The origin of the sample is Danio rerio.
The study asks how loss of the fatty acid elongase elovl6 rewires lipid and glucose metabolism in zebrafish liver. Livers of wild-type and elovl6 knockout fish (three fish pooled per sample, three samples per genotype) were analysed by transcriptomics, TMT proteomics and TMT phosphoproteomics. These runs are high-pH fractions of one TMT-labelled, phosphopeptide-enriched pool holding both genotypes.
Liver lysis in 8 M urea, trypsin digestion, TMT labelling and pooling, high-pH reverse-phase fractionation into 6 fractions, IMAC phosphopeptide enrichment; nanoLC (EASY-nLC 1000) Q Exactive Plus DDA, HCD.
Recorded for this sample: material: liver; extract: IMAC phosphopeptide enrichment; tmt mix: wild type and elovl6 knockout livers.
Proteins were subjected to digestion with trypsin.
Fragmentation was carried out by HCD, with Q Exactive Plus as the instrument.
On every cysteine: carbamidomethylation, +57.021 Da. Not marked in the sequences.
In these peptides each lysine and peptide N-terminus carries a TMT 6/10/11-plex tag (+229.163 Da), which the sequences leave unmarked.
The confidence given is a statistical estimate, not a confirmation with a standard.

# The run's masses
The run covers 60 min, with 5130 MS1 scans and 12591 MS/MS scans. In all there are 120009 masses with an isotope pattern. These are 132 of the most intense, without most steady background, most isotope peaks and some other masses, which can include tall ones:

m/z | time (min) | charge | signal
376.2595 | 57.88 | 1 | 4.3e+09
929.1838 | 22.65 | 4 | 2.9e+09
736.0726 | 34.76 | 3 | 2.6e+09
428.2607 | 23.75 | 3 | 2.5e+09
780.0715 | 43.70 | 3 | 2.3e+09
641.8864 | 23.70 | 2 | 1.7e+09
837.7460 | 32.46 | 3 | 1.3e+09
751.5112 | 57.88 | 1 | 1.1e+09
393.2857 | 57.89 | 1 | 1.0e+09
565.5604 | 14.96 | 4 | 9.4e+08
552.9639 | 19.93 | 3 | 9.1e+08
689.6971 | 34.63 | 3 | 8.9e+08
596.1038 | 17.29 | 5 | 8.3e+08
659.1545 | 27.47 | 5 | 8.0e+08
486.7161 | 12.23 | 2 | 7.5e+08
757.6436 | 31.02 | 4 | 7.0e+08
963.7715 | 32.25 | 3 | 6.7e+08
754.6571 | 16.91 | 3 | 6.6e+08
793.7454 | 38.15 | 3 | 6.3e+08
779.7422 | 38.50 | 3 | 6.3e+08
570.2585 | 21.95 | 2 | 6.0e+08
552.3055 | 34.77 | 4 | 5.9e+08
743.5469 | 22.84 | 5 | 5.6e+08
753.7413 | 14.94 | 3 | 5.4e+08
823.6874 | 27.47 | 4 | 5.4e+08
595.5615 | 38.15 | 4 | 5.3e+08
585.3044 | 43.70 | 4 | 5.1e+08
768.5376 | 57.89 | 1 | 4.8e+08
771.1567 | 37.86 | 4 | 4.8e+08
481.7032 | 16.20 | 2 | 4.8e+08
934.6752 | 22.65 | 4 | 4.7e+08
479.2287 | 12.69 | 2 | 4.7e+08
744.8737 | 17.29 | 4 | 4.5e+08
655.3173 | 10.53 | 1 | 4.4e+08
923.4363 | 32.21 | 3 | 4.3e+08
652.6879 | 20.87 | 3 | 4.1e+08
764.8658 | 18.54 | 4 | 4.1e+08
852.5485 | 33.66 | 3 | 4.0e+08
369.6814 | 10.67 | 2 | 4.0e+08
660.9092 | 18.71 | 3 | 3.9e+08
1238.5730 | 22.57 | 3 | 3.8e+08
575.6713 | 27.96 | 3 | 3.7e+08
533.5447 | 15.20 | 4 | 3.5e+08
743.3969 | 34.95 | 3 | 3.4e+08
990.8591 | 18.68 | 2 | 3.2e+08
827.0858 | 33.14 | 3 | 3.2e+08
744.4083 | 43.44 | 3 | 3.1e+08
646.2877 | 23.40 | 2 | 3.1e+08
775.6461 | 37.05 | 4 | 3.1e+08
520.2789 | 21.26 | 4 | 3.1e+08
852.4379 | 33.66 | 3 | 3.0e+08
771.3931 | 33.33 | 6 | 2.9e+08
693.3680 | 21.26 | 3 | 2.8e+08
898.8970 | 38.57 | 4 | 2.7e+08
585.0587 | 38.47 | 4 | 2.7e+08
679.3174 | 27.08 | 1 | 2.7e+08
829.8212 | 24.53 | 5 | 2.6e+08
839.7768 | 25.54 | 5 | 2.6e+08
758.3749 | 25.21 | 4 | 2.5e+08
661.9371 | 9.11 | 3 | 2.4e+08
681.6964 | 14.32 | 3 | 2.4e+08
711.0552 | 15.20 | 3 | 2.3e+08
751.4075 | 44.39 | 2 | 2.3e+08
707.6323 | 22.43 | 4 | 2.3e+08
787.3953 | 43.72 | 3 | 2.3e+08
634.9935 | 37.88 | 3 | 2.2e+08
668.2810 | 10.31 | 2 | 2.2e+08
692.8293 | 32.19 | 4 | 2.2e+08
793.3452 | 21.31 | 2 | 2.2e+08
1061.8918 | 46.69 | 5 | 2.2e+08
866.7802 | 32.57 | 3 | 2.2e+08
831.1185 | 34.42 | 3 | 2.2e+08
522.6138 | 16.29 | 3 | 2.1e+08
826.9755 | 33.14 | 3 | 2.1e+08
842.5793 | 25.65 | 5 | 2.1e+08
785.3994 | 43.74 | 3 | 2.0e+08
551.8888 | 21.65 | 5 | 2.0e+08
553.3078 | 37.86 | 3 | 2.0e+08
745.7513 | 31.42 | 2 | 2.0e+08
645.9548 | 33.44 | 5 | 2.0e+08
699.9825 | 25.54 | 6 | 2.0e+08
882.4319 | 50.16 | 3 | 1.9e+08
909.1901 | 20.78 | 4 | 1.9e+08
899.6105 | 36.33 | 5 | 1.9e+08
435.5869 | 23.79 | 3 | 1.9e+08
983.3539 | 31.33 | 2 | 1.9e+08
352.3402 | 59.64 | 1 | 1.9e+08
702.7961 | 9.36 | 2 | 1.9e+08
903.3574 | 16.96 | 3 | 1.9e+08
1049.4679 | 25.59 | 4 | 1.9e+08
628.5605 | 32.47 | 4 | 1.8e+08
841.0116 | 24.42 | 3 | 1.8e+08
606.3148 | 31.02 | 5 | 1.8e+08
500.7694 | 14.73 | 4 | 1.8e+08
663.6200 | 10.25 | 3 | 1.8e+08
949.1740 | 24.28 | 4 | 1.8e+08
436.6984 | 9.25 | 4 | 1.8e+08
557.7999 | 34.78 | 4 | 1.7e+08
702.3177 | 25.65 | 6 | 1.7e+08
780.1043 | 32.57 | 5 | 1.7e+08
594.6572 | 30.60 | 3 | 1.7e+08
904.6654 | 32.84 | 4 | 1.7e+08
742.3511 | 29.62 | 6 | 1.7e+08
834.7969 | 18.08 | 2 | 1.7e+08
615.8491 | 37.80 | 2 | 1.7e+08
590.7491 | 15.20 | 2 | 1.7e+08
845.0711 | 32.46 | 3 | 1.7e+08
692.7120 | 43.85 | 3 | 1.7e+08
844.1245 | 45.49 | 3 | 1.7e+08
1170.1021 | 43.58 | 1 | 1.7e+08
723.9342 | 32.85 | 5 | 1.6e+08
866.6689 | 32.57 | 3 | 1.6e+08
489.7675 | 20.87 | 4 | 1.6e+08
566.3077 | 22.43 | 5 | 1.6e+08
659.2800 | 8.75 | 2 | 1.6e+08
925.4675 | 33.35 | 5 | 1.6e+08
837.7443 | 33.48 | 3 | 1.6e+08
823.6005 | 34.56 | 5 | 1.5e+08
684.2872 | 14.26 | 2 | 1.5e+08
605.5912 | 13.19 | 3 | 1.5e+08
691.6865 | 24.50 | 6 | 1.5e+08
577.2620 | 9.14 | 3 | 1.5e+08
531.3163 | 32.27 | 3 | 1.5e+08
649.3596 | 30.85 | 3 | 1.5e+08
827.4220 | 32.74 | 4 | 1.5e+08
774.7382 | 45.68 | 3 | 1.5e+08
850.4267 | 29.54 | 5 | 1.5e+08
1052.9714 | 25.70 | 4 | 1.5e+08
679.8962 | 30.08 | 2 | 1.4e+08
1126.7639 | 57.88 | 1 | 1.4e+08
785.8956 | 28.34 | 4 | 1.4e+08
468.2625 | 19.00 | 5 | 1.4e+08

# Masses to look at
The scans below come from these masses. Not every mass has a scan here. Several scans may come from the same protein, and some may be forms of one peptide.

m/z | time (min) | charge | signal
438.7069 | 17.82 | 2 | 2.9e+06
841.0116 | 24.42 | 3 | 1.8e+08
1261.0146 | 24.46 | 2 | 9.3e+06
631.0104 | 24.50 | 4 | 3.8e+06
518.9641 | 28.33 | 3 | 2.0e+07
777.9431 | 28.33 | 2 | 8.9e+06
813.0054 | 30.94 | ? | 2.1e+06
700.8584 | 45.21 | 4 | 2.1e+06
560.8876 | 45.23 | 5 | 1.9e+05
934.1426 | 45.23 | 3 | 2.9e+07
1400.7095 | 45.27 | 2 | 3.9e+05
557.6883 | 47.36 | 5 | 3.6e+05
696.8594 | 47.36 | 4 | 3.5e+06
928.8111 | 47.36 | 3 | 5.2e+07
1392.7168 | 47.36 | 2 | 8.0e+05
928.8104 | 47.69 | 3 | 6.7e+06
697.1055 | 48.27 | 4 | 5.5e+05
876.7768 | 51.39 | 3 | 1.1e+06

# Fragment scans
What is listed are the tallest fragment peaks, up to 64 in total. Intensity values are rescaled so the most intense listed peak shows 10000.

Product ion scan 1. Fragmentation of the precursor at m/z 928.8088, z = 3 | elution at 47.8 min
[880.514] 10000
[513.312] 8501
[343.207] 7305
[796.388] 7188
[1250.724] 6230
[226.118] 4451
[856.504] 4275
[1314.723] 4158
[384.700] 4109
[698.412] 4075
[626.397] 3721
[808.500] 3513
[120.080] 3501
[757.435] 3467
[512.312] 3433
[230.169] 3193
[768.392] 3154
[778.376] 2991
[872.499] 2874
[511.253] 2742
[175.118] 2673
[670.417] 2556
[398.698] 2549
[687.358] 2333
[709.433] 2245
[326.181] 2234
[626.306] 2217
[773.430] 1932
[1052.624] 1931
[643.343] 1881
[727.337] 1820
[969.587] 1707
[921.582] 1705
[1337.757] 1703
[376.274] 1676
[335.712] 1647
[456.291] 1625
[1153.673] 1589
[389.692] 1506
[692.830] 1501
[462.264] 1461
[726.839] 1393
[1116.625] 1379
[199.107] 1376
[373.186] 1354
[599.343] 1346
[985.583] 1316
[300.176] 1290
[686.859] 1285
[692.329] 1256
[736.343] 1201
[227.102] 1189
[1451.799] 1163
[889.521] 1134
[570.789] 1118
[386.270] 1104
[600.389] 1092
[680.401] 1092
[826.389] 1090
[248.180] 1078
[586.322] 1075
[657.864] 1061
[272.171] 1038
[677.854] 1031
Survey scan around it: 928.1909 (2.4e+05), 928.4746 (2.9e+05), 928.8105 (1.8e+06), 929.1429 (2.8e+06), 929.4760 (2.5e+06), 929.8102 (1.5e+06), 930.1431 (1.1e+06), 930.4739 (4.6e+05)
Top candidate: RGS(ph)SVPQFTNSPTM(ox)IVMIGLPAR
Probability correct: 70%
Also possible: RGS(ph)SVPQFTNSPTMIVM(ox)IGLPAR, 20%; RGSS(ph)VPQFTNSPTM(ox)IVMIGLPAR, 10%
Positional isomers that this scan does not fully resolve.
Peaks accounted for (best match): y1 at 175.118, y3 at 343.207, y4 at 456.291, y5 at 513.312, y6 at 626.397, y7 at 757.435, y8 at 856.504, y9 at 969.587, y10 at 1116.625, y12 at 1314.723, y12++ at 657.864, b1 at 386.270, b5 at 796.388, b5++ at 398.698, b7++ at 511.253, b10++ at 692.329, y3-NH3 at 326.181, y10-CH4SO at 1052.624, y11-CH4SO at 1153.673, y12-CH4SO at 1250.724, y13-CH4SO at 1337.757, y14-CH4SO at 1451.799, b3-H3PO4 at 512.312, b4-H3PO4 at 599.343, b4-H3PO4++ at 300.176, b5-H3PO4 at 698.412, b5-H2O at 778.376, b5-H2O++ at 389.692, b7-H3PO4++ at 462.264, b9-H3PO4++ at 586.322, b9-H2O++ at 626.306, b10-H3PO4++ at 643.343, b11-H3PO4++ at 686.859, b11-H2O++ at 726.839, b11-NH3++ at 727.337, b13-NH3++ at 826.389, a5 at 768.392, internal-PT at 199.107, internal-PQ at 226.118, internal-PQF at 373.186, Imm-F at 120.080, cleaved tag at 230.169, b10++ 13C at 692.830

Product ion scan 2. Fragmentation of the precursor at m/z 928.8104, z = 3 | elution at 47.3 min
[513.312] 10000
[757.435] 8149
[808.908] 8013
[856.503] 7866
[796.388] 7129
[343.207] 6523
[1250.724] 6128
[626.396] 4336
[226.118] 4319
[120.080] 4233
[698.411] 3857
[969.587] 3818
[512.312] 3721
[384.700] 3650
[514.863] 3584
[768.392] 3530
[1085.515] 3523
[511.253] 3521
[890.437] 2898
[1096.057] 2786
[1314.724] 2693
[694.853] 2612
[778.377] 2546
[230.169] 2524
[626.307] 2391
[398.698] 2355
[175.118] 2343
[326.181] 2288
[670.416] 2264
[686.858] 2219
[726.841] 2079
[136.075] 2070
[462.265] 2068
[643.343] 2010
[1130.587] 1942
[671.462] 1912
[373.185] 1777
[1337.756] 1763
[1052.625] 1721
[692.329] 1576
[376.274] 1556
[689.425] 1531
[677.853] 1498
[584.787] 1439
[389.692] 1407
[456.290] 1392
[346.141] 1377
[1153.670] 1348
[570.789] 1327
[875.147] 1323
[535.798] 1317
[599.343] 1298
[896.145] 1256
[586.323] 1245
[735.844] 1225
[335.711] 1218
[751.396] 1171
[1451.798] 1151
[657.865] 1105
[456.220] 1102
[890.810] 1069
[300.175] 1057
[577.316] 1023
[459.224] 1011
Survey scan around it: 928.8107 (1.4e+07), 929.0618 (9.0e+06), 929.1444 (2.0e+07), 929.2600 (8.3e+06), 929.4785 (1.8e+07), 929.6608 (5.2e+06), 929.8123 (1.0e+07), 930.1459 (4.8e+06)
Top candidate: RGS(ph)SVPQFTNSPTM(ox)IVMIGLPAR
Probability correct: 90%
Also possible: RGSS(ph)VPQFTNSPTM(ox)IVMIGLPAR, 10%
Positional isomers that this scan does not fully resolve.
Peaks accounted for (best match): y1 at 175.118, y3 at 343.207, y4 at 456.290, y5 at 513.312, y6 at 626.396, y7 at 757.435, y8 at 856.503, y9 at 969.587, y12 at 1314.724, y12++ at 657.865, b5 at 796.388, b5++ at 398.698, b7++ at 511.253, b8++ at 584.787, b10++ at 692.329, b11++ at 735.844, y3-NH3 at 326.181, y10-CH4SO at 1052.625, y11-CH4SO at 1153.670, y12-CH4SO at 1250.724, y13-CH4SO at 1337.756, y14-CH4SO at 1451.798, b3-H3PO4 at 512.312, b4-H3PO4 at 599.343, b4-H3PO4++ at 300.175, b5-H3PO4 at 698.411, b5-H2O at 778.377, b5-H2O++ at 389.692, b7-H3PO4++ at 462.265, b8-H3PO4++ at 535.798, b9-H3PO4++ at 586.323, b9-H2O++ at 626.307, b10-H3PO4++ at 643.343, b11-H3PO4++ at 686.858, b11-H2O++ at 726.841, a5 at 768.392, p-H3PO4+++ at 896.145, internal-PQ at 226.118, internal-PTM(ox) at 346.141, internal-PQF at 373.185, internal-PTM(ox)I at 459.224, Imm-F at 120.080, cleaved tag at 230.169

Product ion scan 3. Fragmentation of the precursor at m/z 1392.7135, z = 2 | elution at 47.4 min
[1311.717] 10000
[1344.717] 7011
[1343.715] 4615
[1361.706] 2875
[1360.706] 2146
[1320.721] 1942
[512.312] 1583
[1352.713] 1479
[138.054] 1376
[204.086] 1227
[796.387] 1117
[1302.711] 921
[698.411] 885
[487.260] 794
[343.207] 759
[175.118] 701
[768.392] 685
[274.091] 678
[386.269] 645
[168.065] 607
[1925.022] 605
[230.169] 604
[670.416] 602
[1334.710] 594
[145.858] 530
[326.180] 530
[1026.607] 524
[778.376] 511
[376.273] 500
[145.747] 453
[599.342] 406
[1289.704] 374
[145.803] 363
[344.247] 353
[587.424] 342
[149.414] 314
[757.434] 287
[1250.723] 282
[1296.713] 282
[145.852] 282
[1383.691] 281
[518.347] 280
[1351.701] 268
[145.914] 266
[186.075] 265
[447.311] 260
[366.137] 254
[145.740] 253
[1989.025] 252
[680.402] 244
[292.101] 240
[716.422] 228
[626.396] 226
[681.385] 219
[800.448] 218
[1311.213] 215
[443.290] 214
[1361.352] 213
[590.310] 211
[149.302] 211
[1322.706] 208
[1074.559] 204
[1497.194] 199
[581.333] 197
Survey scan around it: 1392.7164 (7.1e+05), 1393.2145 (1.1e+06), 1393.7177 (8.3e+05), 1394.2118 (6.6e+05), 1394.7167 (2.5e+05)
Same neutral mass as scan 2, in a different charge state and at about the same time. Shared peaks include scan 2's b5, y1, y3, y6 and y7.
Top candidate: RGS(ph)SVPQFTNSPTM(ox)IVMIGLPAR
Probability correct: 80%
Also possible: RGSS(ph)VPQFTNSPTM(ox)IVMIGLPAR, 5%; none of these, 15%
Positional isomers that this scan does not fully resolve.
Peaks accounted for (best match): y1 at 175.118, y3 at 343.207, y6 at 626.396, y7 at 757.434, y18 at 1989.025, b1 at 386.269, b2 at 443.290, b5 at 796.387, y3-NH3 at 326.180, y12-CH4SO at 1250.723, y12-H2O at 1296.713, y18-CH4SO at 1925.022, b3-H3PO4 at 512.312, b4-H3PO4 at 599.342, b5-H3PO4 at 698.411, b5-H2O at 778.376, a5 at 768.392, p-H3PO4++ at 1343.715, p-CH4SO++ at 1360.706, p-H2O++ at 1383.691, cleaved tag at 230.169

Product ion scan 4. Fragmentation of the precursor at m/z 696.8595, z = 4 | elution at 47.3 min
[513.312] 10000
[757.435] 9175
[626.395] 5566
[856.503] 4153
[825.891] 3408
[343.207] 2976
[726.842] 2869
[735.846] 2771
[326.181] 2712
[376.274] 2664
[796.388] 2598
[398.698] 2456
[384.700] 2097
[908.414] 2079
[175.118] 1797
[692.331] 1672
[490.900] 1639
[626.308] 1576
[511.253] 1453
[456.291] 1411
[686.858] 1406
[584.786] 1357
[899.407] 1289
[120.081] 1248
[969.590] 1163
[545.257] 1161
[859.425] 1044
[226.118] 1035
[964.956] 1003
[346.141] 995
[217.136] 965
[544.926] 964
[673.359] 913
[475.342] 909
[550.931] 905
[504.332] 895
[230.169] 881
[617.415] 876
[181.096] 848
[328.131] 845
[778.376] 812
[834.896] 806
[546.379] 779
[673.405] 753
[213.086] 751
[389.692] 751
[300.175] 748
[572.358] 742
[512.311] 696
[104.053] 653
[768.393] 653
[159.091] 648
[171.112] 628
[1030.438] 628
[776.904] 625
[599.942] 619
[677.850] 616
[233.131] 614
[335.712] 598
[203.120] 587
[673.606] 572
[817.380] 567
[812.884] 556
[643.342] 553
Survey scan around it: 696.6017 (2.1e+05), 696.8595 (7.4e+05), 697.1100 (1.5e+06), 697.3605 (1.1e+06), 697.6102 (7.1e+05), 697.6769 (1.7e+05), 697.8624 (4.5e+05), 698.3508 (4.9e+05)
The same neutral mass as scan 2, at another charge and at about the same time. Shared peaks include that scan's y1, y3, y4, y5, y6, y7, y8 and y9.
Top candidate: RGS(ph)SVPQFTNSPTM(ox)IVMIGLPAR
Probability correct: 85%
Also possible: RGSS(ph)VPQFTNSPTM(ox)IVMIGLPAR, 15%
Positional isomers that this scan does not fully resolve.
Peaks accounted for (best match): y1 at 175.118, y3 at 343.207, y4 at 456.291, y5 at 513.312, y6 at 626.395, y7 at 757.435, y8 at 856.503, y9 at 969.590, b5 at 796.388, b5++ at 398.698, b7++ at 511.253, b8++ at 584.786, b10++ at 692.331, b11++ at 735.846, b13++ at 834.896, b14++ at 908.414, b15++ at 964.956, y3-NH3 at 326.181, b3-H3PO4 at 512.311, b4-H3PO4++ at 300.175, b5-H2O at 778.376, b5-H2O++ at 389.692, b9-H2O++ at 626.308, b10-H3PO4++ at 643.342, b11-H3PO4++ at 686.858, b11-H2O++ at 726.842, b13-H2O++ at 825.891, b14-H3PO4++ at 859.425, b14-H2O++ at 899.407, a5 at 768.393, internal-IG at 171.112, internal-PQ at 226.118, internal-PTM(ox)-H2O at 328.131, internal-PTM(ox) at 346.141, Imm-M at 104.053, Imm-F at 120.081, cleaved tag at 230.169

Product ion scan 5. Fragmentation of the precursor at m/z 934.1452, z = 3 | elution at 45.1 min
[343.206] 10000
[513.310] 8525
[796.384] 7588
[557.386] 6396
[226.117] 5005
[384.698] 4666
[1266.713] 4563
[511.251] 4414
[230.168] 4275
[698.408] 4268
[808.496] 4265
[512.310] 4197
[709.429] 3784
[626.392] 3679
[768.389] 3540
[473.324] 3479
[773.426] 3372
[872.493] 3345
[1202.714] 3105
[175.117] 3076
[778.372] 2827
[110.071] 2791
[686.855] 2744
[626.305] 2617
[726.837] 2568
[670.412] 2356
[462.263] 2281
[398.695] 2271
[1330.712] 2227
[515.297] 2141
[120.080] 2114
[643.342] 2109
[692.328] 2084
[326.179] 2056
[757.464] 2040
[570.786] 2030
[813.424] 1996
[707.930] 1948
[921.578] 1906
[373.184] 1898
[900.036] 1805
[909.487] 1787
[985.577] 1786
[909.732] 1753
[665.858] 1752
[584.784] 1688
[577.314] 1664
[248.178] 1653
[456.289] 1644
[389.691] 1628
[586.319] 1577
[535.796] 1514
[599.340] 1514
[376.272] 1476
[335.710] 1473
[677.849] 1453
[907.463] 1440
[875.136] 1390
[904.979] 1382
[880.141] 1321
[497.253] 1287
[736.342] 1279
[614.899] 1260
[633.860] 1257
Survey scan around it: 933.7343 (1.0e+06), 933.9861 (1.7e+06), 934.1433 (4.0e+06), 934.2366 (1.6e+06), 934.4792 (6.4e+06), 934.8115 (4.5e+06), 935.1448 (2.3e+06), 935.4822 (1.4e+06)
Relative to scan 2, this peptide measures about 16.00 Da heavier. The peaks in common include scan 2's b7++, b8++, b10++, y1, y3, y4, y5 and y6. Moved by the same mass, divided by the ion's charge: that scan's y7 to 773.426, y8 to 872.493, y9 to 985.577, y12 to 1330.712, y12++ to 665.858.
Top candidate: RGS(ph)SVPQFTNSPTM(ox)IVM(ox)IGLPAR
Probability correct: 85%
Also possible: RGSS(ph)VPQFTNSPTM(ox)IVM(ox)IGLPAR, 10%
Positional isomers that this scan does not fully resolve.
Peaks accounted for (best match): y1 at 175.117, y3 at 343.206, y4 at 456.289, y5 at 513.310, y6 at 626.392, y7 at 773.426, y8 at 872.493, y9 at 985.577, y12 at 1330.712, y12++ at 665.858, b5 at 796.384, b5++ at 398.695, b7++ at 511.251, b8++ at 584.784, b10++ at 692.328, y3-NH3 at 326.179, y7-CH4SO at 709.429, y8-CH4SO at 808.496, y9-CH4SO at 921.578, y12-CH4SO at 1266.713, y12-CH4SO++ at 633.860, b3-H3PO4 at 512.310, b4-H3PO4 at 599.340, b5-H3PO4 at 698.408, b5-H2O at 778.372, b5-H2O++ at 389.691, b7-H3PO4++ at 462.263, b8-H3PO4++ at 535.796, b9-H3PO4++ at 586.319, b9-H2O++ at 626.305, b10-H3PO4++ at 643.342, b11-H3PO4++ at 686.855, b11-H2O++ at 726.837, a5 at 768.389, internal-PQ at 226.117, internal-PQF at 373.184, Imm-F at 120.080, cleaved tag at 230.168

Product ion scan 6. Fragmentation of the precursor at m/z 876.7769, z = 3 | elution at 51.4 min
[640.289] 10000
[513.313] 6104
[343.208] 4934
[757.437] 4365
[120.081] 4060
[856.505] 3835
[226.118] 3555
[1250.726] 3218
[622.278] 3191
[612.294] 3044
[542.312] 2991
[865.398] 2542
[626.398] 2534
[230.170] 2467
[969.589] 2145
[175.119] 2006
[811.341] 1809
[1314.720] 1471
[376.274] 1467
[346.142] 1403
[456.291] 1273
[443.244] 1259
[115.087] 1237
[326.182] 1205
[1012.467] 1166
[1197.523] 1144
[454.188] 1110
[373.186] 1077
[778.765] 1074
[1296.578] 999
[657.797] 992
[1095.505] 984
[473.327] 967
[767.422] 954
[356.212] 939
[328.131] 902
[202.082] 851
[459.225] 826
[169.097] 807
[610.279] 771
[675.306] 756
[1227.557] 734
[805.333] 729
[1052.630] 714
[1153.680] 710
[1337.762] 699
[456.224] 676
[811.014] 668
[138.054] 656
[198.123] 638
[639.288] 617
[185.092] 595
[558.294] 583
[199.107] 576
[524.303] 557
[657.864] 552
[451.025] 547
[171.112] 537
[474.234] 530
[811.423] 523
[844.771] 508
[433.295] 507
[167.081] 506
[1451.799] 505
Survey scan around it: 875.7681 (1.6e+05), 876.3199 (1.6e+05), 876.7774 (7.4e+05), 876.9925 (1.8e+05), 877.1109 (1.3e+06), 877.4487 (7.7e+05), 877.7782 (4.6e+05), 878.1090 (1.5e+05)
Against scan 4, this peptide measures about 156.10 Da lighter. Shared peaks include that scan's y1, y3, y4, y5, y6, y7, y8 and y9. Shifted by that mass: scan 4's b5 to 640.289 (b4 here).
Top candidate: GS(ph)SVPQFTNSPTM(ox)IVMIGLPAR
Probability correct: 98%
Peaks accounted for: y1 at 175.119, y3 at 343.208, y4 at 456.291, y5 at 513.313, y6 at 626.398, y7 at 757.437, y8 at 856.505, y9 at 969.589, y12 at 1314.720, y12++ at 657.864, b2 at 454.188, b4 at 640.289, b6 at 865.398, b7 at 1012.467, b9 at 1227.557, y3-NH3 at 326.182, y10-CH4SO at 1052.630, y11-CH4SO at 1153.680, y12-CH4SO at 1250.726, y13-CH4SO at 1337.762, y14-CH4SO at 1451.799, b2-H3PO4 at 356.212, b3-H3PO4 at 443.244, b4-H3PO4 at 542.312, b4-H2O at 622.278, b6-H3PO4 at 767.422, b8-H2O at 1095.505, b10-H2O at 1296.578, a4 at 612.294, internal-SP-H2O at 167.081, internal-PA at 169.097, internal-IG at 171.112, internal-SP at 185.092, internal-PQ-CO at 198.123, internal-PT at 199.107, internal-NS at 202.082, internal-PQ at 226.118, internal-PTM(ox)-H2O at 328.131, internal-PTM(ox) at 346.142, internal-PQF at 373.186, internal-PTM(ox)I at 459.225, internal-PQFT at 474.234, internal-PTM(ox)IV at 558.294, internal-PQFTNS at 675.306, Imm-F at 120.081, cleaved tag at 230.170

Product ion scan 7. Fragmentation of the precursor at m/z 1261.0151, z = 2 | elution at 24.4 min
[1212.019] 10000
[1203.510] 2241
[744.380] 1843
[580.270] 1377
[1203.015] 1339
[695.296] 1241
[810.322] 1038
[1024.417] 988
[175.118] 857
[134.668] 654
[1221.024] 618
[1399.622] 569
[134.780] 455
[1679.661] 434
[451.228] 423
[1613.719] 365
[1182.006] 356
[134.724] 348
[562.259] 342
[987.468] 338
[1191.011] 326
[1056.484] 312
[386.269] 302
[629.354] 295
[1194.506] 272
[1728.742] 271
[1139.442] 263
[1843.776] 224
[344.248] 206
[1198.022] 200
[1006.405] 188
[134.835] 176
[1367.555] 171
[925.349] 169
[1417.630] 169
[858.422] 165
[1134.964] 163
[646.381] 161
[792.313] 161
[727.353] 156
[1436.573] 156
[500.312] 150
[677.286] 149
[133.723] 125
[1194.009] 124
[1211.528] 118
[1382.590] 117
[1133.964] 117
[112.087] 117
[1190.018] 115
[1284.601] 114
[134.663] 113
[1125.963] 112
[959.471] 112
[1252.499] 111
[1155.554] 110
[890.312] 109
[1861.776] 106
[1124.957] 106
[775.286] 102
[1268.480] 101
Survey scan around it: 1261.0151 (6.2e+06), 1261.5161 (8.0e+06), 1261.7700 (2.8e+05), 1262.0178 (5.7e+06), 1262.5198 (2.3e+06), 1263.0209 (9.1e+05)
Top candidate: RNEDNES(ph)VEDVDDDEFER
Probability correct: 99%
Peaks accounted for: y1 at 175.118, y3 at 451.228, y4 at 580.270, y5 at 695.296, y6 at 810.322, y7 at 925.349, y8 at 1024.417, y9 at 1139.442, y10 at 1268.480, y11 at 1367.555, b1 at 386.269, b2 at 500.312, b3 at 629.354, b4 at 744.380, b5 at 858.422, b6 at 987.468, y4-H2O at 562.259, y5-H2O at 677.286, y6-H2O at 792.313, y8-H2O at 1006.405, y12-H3PO4 at 1436.573, y14-H3PO4 at 1679.661, b4-NH3 at 727.353, b7-H3PO4 at 1056.484, b8-H3PO4 at 1155.554, b9-H3PO4 at 1284.601, b10-H3PO4 at 1399.622, b12-H3PO4 at 1613.719, b13-H3PO4 at 1728.742, b14-H3PO4 at 1843.776, b17-H3PO4++ at 1124.957, a6 at 959.471, p-H3PO4++ at 1212.019, p-NH3++ at 1252.499, Imm-R-NH3 at 112.087

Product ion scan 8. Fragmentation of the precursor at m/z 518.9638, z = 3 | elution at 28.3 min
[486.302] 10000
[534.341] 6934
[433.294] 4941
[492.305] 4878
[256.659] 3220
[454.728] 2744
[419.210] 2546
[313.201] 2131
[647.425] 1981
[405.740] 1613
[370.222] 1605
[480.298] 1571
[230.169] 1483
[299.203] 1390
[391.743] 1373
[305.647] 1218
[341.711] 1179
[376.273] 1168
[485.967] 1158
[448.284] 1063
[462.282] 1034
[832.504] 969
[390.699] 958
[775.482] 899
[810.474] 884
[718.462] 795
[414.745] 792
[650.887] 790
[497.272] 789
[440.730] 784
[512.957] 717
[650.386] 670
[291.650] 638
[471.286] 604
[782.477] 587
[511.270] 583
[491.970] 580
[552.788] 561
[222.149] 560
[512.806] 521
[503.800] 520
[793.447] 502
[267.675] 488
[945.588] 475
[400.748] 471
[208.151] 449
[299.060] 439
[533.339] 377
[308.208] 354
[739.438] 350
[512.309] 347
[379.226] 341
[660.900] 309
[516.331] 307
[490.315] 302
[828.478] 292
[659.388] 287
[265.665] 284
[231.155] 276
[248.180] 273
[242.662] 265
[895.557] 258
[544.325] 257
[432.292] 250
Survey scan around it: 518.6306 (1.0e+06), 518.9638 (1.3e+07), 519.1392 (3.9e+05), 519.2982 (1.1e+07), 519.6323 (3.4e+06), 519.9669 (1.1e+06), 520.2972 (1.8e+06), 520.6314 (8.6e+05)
Top candidate: RGS(ph)LGGALTGK
Probability correct: 99%
Peaks accounted for: y1 at 376.273, y2 at 433.294, y3 at 534.341, y3++ at 267.675, y4 at 647.425, y5 at 718.462, y6 at 775.482, y7 at 832.504, y8 at 945.588, b2++ at 222.149, b3++ at 305.647, b5++ at 390.699, b6++ at 419.210, b7++ at 454.728, b8++ at 511.270, y3-H2O at 516.331, b3-H3PO4 at 512.309, b3-H3PO4++ at 256.659, b4-H3PO4++ at 313.201, b5-H3PO4++ at 341.711, b6-H3PO4 at 739.438, b6-H3PO4++ at 370.222, b7-H3PO4 at 810.474, b7-H3PO4++ at 405.740, b8-H3PO4++ at 462.282, b9-H3PO4++ at 512.806, b9-H2O++ at 552.788, p-H3PO4+++ at 486.302, p-H2O+++ at 512.957, cleaved tag at 230.169

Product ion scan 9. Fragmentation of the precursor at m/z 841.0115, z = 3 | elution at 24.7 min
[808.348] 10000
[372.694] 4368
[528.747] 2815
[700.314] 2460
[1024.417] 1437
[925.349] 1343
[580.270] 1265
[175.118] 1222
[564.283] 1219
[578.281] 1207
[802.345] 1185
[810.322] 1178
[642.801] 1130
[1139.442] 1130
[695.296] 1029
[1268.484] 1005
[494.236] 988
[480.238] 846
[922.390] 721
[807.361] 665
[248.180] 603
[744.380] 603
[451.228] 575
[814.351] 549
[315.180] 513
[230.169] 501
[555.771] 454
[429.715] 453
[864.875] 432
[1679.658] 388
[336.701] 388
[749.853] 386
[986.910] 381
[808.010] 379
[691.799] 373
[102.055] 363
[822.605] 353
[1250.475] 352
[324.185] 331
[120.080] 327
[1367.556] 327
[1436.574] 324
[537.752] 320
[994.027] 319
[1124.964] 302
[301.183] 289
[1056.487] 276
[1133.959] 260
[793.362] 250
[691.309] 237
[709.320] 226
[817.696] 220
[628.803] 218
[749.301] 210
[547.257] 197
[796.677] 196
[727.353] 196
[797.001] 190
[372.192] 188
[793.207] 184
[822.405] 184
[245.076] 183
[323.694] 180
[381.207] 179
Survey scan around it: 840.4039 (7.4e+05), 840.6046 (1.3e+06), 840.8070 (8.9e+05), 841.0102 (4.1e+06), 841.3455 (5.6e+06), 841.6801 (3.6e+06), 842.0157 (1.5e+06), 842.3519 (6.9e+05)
The same neutral mass as scan 7, at another charge and at about the same time. Shared peaks include scan 7's y4, y5, y6, y7, y8, y9, y10 and y11.
Top candidate: RNEDNES(ph)VEDVDDDEFER
Probability correct: 99%
Peaks accounted for: y1 at 175.118, y3 at 451.228, y4 at 580.270, y5 at 695.296, y6 at 810.322, y7 at 925.349, y8 at 1024.417, y9 at 1139.442, y10 at 1268.484, y11 at 1367.556, b3++ at 315.180, b4 at 744.380, b4++ at 372.694, b5++ at 429.715, b6++ at 494.236, b10++ at 749.301, y10-H2O at 1250.475, y12-H3PO4 at 1436.574, y14-H3PO4 at 1679.658, b4-NH3 at 727.353, b7-H3PO4 at 1056.487, b7-H3PO4++ at 528.747, b8-H3PO4++ at 578.281, b9-H3PO4++ at 642.801, b10-H3PO4++ at 700.314, b11-H3PO4++ at 749.853, b12-H3PO4++ at 807.361, b13-H3PO4++ at 864.875, b14-H3PO4++ at 922.390, b15-H3PO4++ at 986.910, b17-H3PO4++ at 1124.964, p-H3PO4+++ at 808.348, internal-ED at 245.076, Imm-E at 102.055, Imm-F at 120.080, cleaved tag at 230.169

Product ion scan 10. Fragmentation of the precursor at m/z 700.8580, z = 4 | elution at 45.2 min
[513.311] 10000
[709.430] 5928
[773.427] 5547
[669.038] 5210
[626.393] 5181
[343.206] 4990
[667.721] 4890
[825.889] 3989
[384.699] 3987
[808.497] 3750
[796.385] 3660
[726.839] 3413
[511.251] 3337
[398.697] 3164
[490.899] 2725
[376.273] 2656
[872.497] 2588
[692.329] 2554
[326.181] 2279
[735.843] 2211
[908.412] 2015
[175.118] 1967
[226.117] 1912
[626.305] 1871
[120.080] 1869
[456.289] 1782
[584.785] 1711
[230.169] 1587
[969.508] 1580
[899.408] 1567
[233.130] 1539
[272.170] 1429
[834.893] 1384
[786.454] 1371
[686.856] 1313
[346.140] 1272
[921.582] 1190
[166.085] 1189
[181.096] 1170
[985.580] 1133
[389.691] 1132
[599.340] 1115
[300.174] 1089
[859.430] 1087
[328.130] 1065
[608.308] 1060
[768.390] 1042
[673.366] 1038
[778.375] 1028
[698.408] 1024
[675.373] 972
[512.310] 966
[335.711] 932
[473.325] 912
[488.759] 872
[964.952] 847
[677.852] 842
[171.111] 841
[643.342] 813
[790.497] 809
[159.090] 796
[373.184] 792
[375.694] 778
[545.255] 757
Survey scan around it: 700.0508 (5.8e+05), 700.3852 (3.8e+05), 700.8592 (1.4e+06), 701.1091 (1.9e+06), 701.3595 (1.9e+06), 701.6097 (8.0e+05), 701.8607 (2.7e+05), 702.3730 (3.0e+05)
Same neutral mass as scan 5, in a different charge state and at about the same time. The peaks in common include that scan's y1, y3, y4, y5, y6, y7, y8 and y9.
Top candidate: RGS(ph)SVPQFTNSPTM(ox)IVM(ox)IGLPAR
Probability correct: 85%
Also possible: RGSS(ph)VPQFTNSPTM(ox)IVM(ox)IGLPAR, 10%
Positional isomers that this scan does not fully resolve.
Peaks accounted for (best match): y1 at 175.118, y3 at 343.206, y4 at 456.289, y5 at 513.311, y6 at 626.393, y7 at 773.427, y8 at 872.497, y9 at 985.580, b5 at 796.385, b5++ at 398.697, b7++ at 511.251, b8++ at 584.785, b10++ at 692.329, b11++ at 735.843, b13++ at 834.893, b14++ at 908.412, b15++ at 964.952, y3-NH3 at 326.181, y7-CH4SO at 709.430, y8-CH4SO at 808.497, y9-CH4SO at 921.582, b3-H3PO4 at 512.310, b4-H3PO4 at 599.340, b4-H3PO4++ at 300.174, b5-H3PO4 at 698.408, b5-H2O at 778.375, b5-H2O++ at 389.691, b9-H2O++ at 626.305, b10-H3PO4++ at 643.342, b11-H3PO4++ at 686.856, b11-H2O++ at 726.839, b13-H2O++ at 825.889, b14-H3PO4++ at 859.430, b14-H2O++ at 899.408, a5 at 768.390, internal-IG at 171.111, internal-PQ at 226.117, internal-PTM(ox)-H2O at 328.130, internal-PTM(ox) at 346.140, internal-PQF at 373.184, Imm-F at 120.080, cleaved tag at 230.169

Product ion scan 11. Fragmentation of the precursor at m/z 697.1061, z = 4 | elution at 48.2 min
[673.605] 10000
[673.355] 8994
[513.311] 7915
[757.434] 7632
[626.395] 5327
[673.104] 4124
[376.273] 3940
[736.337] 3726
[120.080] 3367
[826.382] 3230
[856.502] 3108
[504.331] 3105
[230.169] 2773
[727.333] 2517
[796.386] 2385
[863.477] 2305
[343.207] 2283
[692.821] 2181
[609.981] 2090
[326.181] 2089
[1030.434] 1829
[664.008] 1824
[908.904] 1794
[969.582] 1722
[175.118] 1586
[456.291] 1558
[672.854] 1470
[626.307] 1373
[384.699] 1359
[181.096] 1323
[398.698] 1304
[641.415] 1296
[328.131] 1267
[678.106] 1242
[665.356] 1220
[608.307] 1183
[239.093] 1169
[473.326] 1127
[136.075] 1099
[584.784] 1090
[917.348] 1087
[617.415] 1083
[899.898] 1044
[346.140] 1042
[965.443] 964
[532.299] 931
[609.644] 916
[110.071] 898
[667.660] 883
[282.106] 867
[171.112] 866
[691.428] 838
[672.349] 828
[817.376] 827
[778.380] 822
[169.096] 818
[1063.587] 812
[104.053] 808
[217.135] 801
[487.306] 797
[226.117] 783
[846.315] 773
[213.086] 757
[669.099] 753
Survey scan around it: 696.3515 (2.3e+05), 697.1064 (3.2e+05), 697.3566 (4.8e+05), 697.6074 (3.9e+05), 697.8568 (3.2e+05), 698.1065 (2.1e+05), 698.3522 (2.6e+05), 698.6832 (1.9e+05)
Relative to scan 2, this peptide measures about 0.99 Da heavier. Shared peaks include scan 2's y1, y3, y4, y5, y6, y7, y8 and y9. Shifted by that mass, divided by the ion's charge: scan 2's b10++ to 692.821, b11++ to 736.337.
Top candidate: RGS(ph)SVPQFTN(deam)SPTM(ox)IVMIGLPAR
Probability correct: 85%
Also possible: none of these, 15%
Peaks accounted for: y1 at 175.118, y3 at 343.207, y4 at 456.291, y5 at 513.311, y6 at 626.395, y7 at 757.434, y8 at 856.502, y9 at 969.582, b5 at 796.386, b5++ at 398.698, b8++ at 584.784, b10++ at 692.821, b11++ at 736.337, b14++ at 908.904, b15++ at 965.443, y3-NH3 at 326.181, b5-H2O at 778.380, b9-H2O++ at 626.307, b11-H2O++ at 727.333, b13-H2O++ at 826.382, b14-H2O++ at 899.898, internal-PA at 169.096, internal-IG at 171.112, internal-PQ at 226.117, internal-PTM(ox)-H2O at 328.131, internal-PTM(ox) at 346.140, Imm-M at 104.053, Imm-F at 120.080, cleaved tag at 230.169

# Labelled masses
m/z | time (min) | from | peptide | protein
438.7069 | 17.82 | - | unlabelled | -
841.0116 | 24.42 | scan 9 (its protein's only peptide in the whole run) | RNEDNES(ph)VEDVDDDEFER | cebpz (rests on one peptide)
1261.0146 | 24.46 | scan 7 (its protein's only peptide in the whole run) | RNEDNES(ph)VEDVDDDEFER | cebpz (rests on one peptide)
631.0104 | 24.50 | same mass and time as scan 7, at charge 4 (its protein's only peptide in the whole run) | RNEDNES(ph)VEDVDDDEFER | cebpz (rests on one peptide)
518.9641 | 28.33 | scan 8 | RGS(ph)LGGALTGK | mast4
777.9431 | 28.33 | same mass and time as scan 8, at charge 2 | RGS(ph)LGGALTGK | mast4
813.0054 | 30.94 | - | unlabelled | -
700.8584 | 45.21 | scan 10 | RGS(ph)SVPQFTNSPTM(ox)IVM(ox)IGLPAR (site uncertain) | si:dkey-96f10.1
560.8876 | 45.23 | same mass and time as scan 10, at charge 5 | RGS(ph)SVPQFTNSPTM(ox)IVM(ox)IGLPAR (site uncertain) | si:dkey-96f10.1
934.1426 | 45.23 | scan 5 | RGS(ph)SVPQFTNSPTM(ox)IVM(ox)IGLPAR (site uncertain) | si:dkey-96f10.1
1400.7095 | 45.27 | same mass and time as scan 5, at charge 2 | RGS(ph)SVPQFTNSPTM(ox)IVM(ox)IGLPAR (site uncertain) | si:dkey-96f10.1
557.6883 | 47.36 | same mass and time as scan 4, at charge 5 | RGS(ph)SVPQFTNSPTM(ox)IVMIGLPAR (site uncertain) | si:dkey-96f10.1
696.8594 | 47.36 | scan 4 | RGS(ph)SVPQFTNSPTM(ox)IVMIGLPAR (site uncertain) | si:dkey-96f10.1
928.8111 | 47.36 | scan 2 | RGS(ph)SVPQFTNSPTM(ox)IVMIGLPAR (site uncertain) | si:dkey-96f10.1
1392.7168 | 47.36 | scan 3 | RGS(ph)SVPQFTNSPTM(ox)IVMIGLPAR (site uncertain) | si:dkey-96f10.1
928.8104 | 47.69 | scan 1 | RGS(ph)SVPQFTNSPTM(ox)IVMIGLPAR (site uncertain) | si:dkey-96f10.1
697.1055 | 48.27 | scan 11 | RGS(ph)SVPQFTN(deam)SPTM(ox)IVMIGLPAR | si:dkey-96f10.1
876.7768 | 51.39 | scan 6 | GS(ph)SVPQFTNSPTM(ox)IVMIGLPAR | si:dkey-96f10.1

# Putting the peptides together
- Scans 1, 2, 3, 4, 5, 6, 10 and 11: 2 peptides of 6-phosphofructo-2-kinase/fructose-2, 6-bisphosphatase isoform X1 (si:dkey-96f10.1, A0A8M1RL50). These scans cover residues 24-46 of its 465 residues.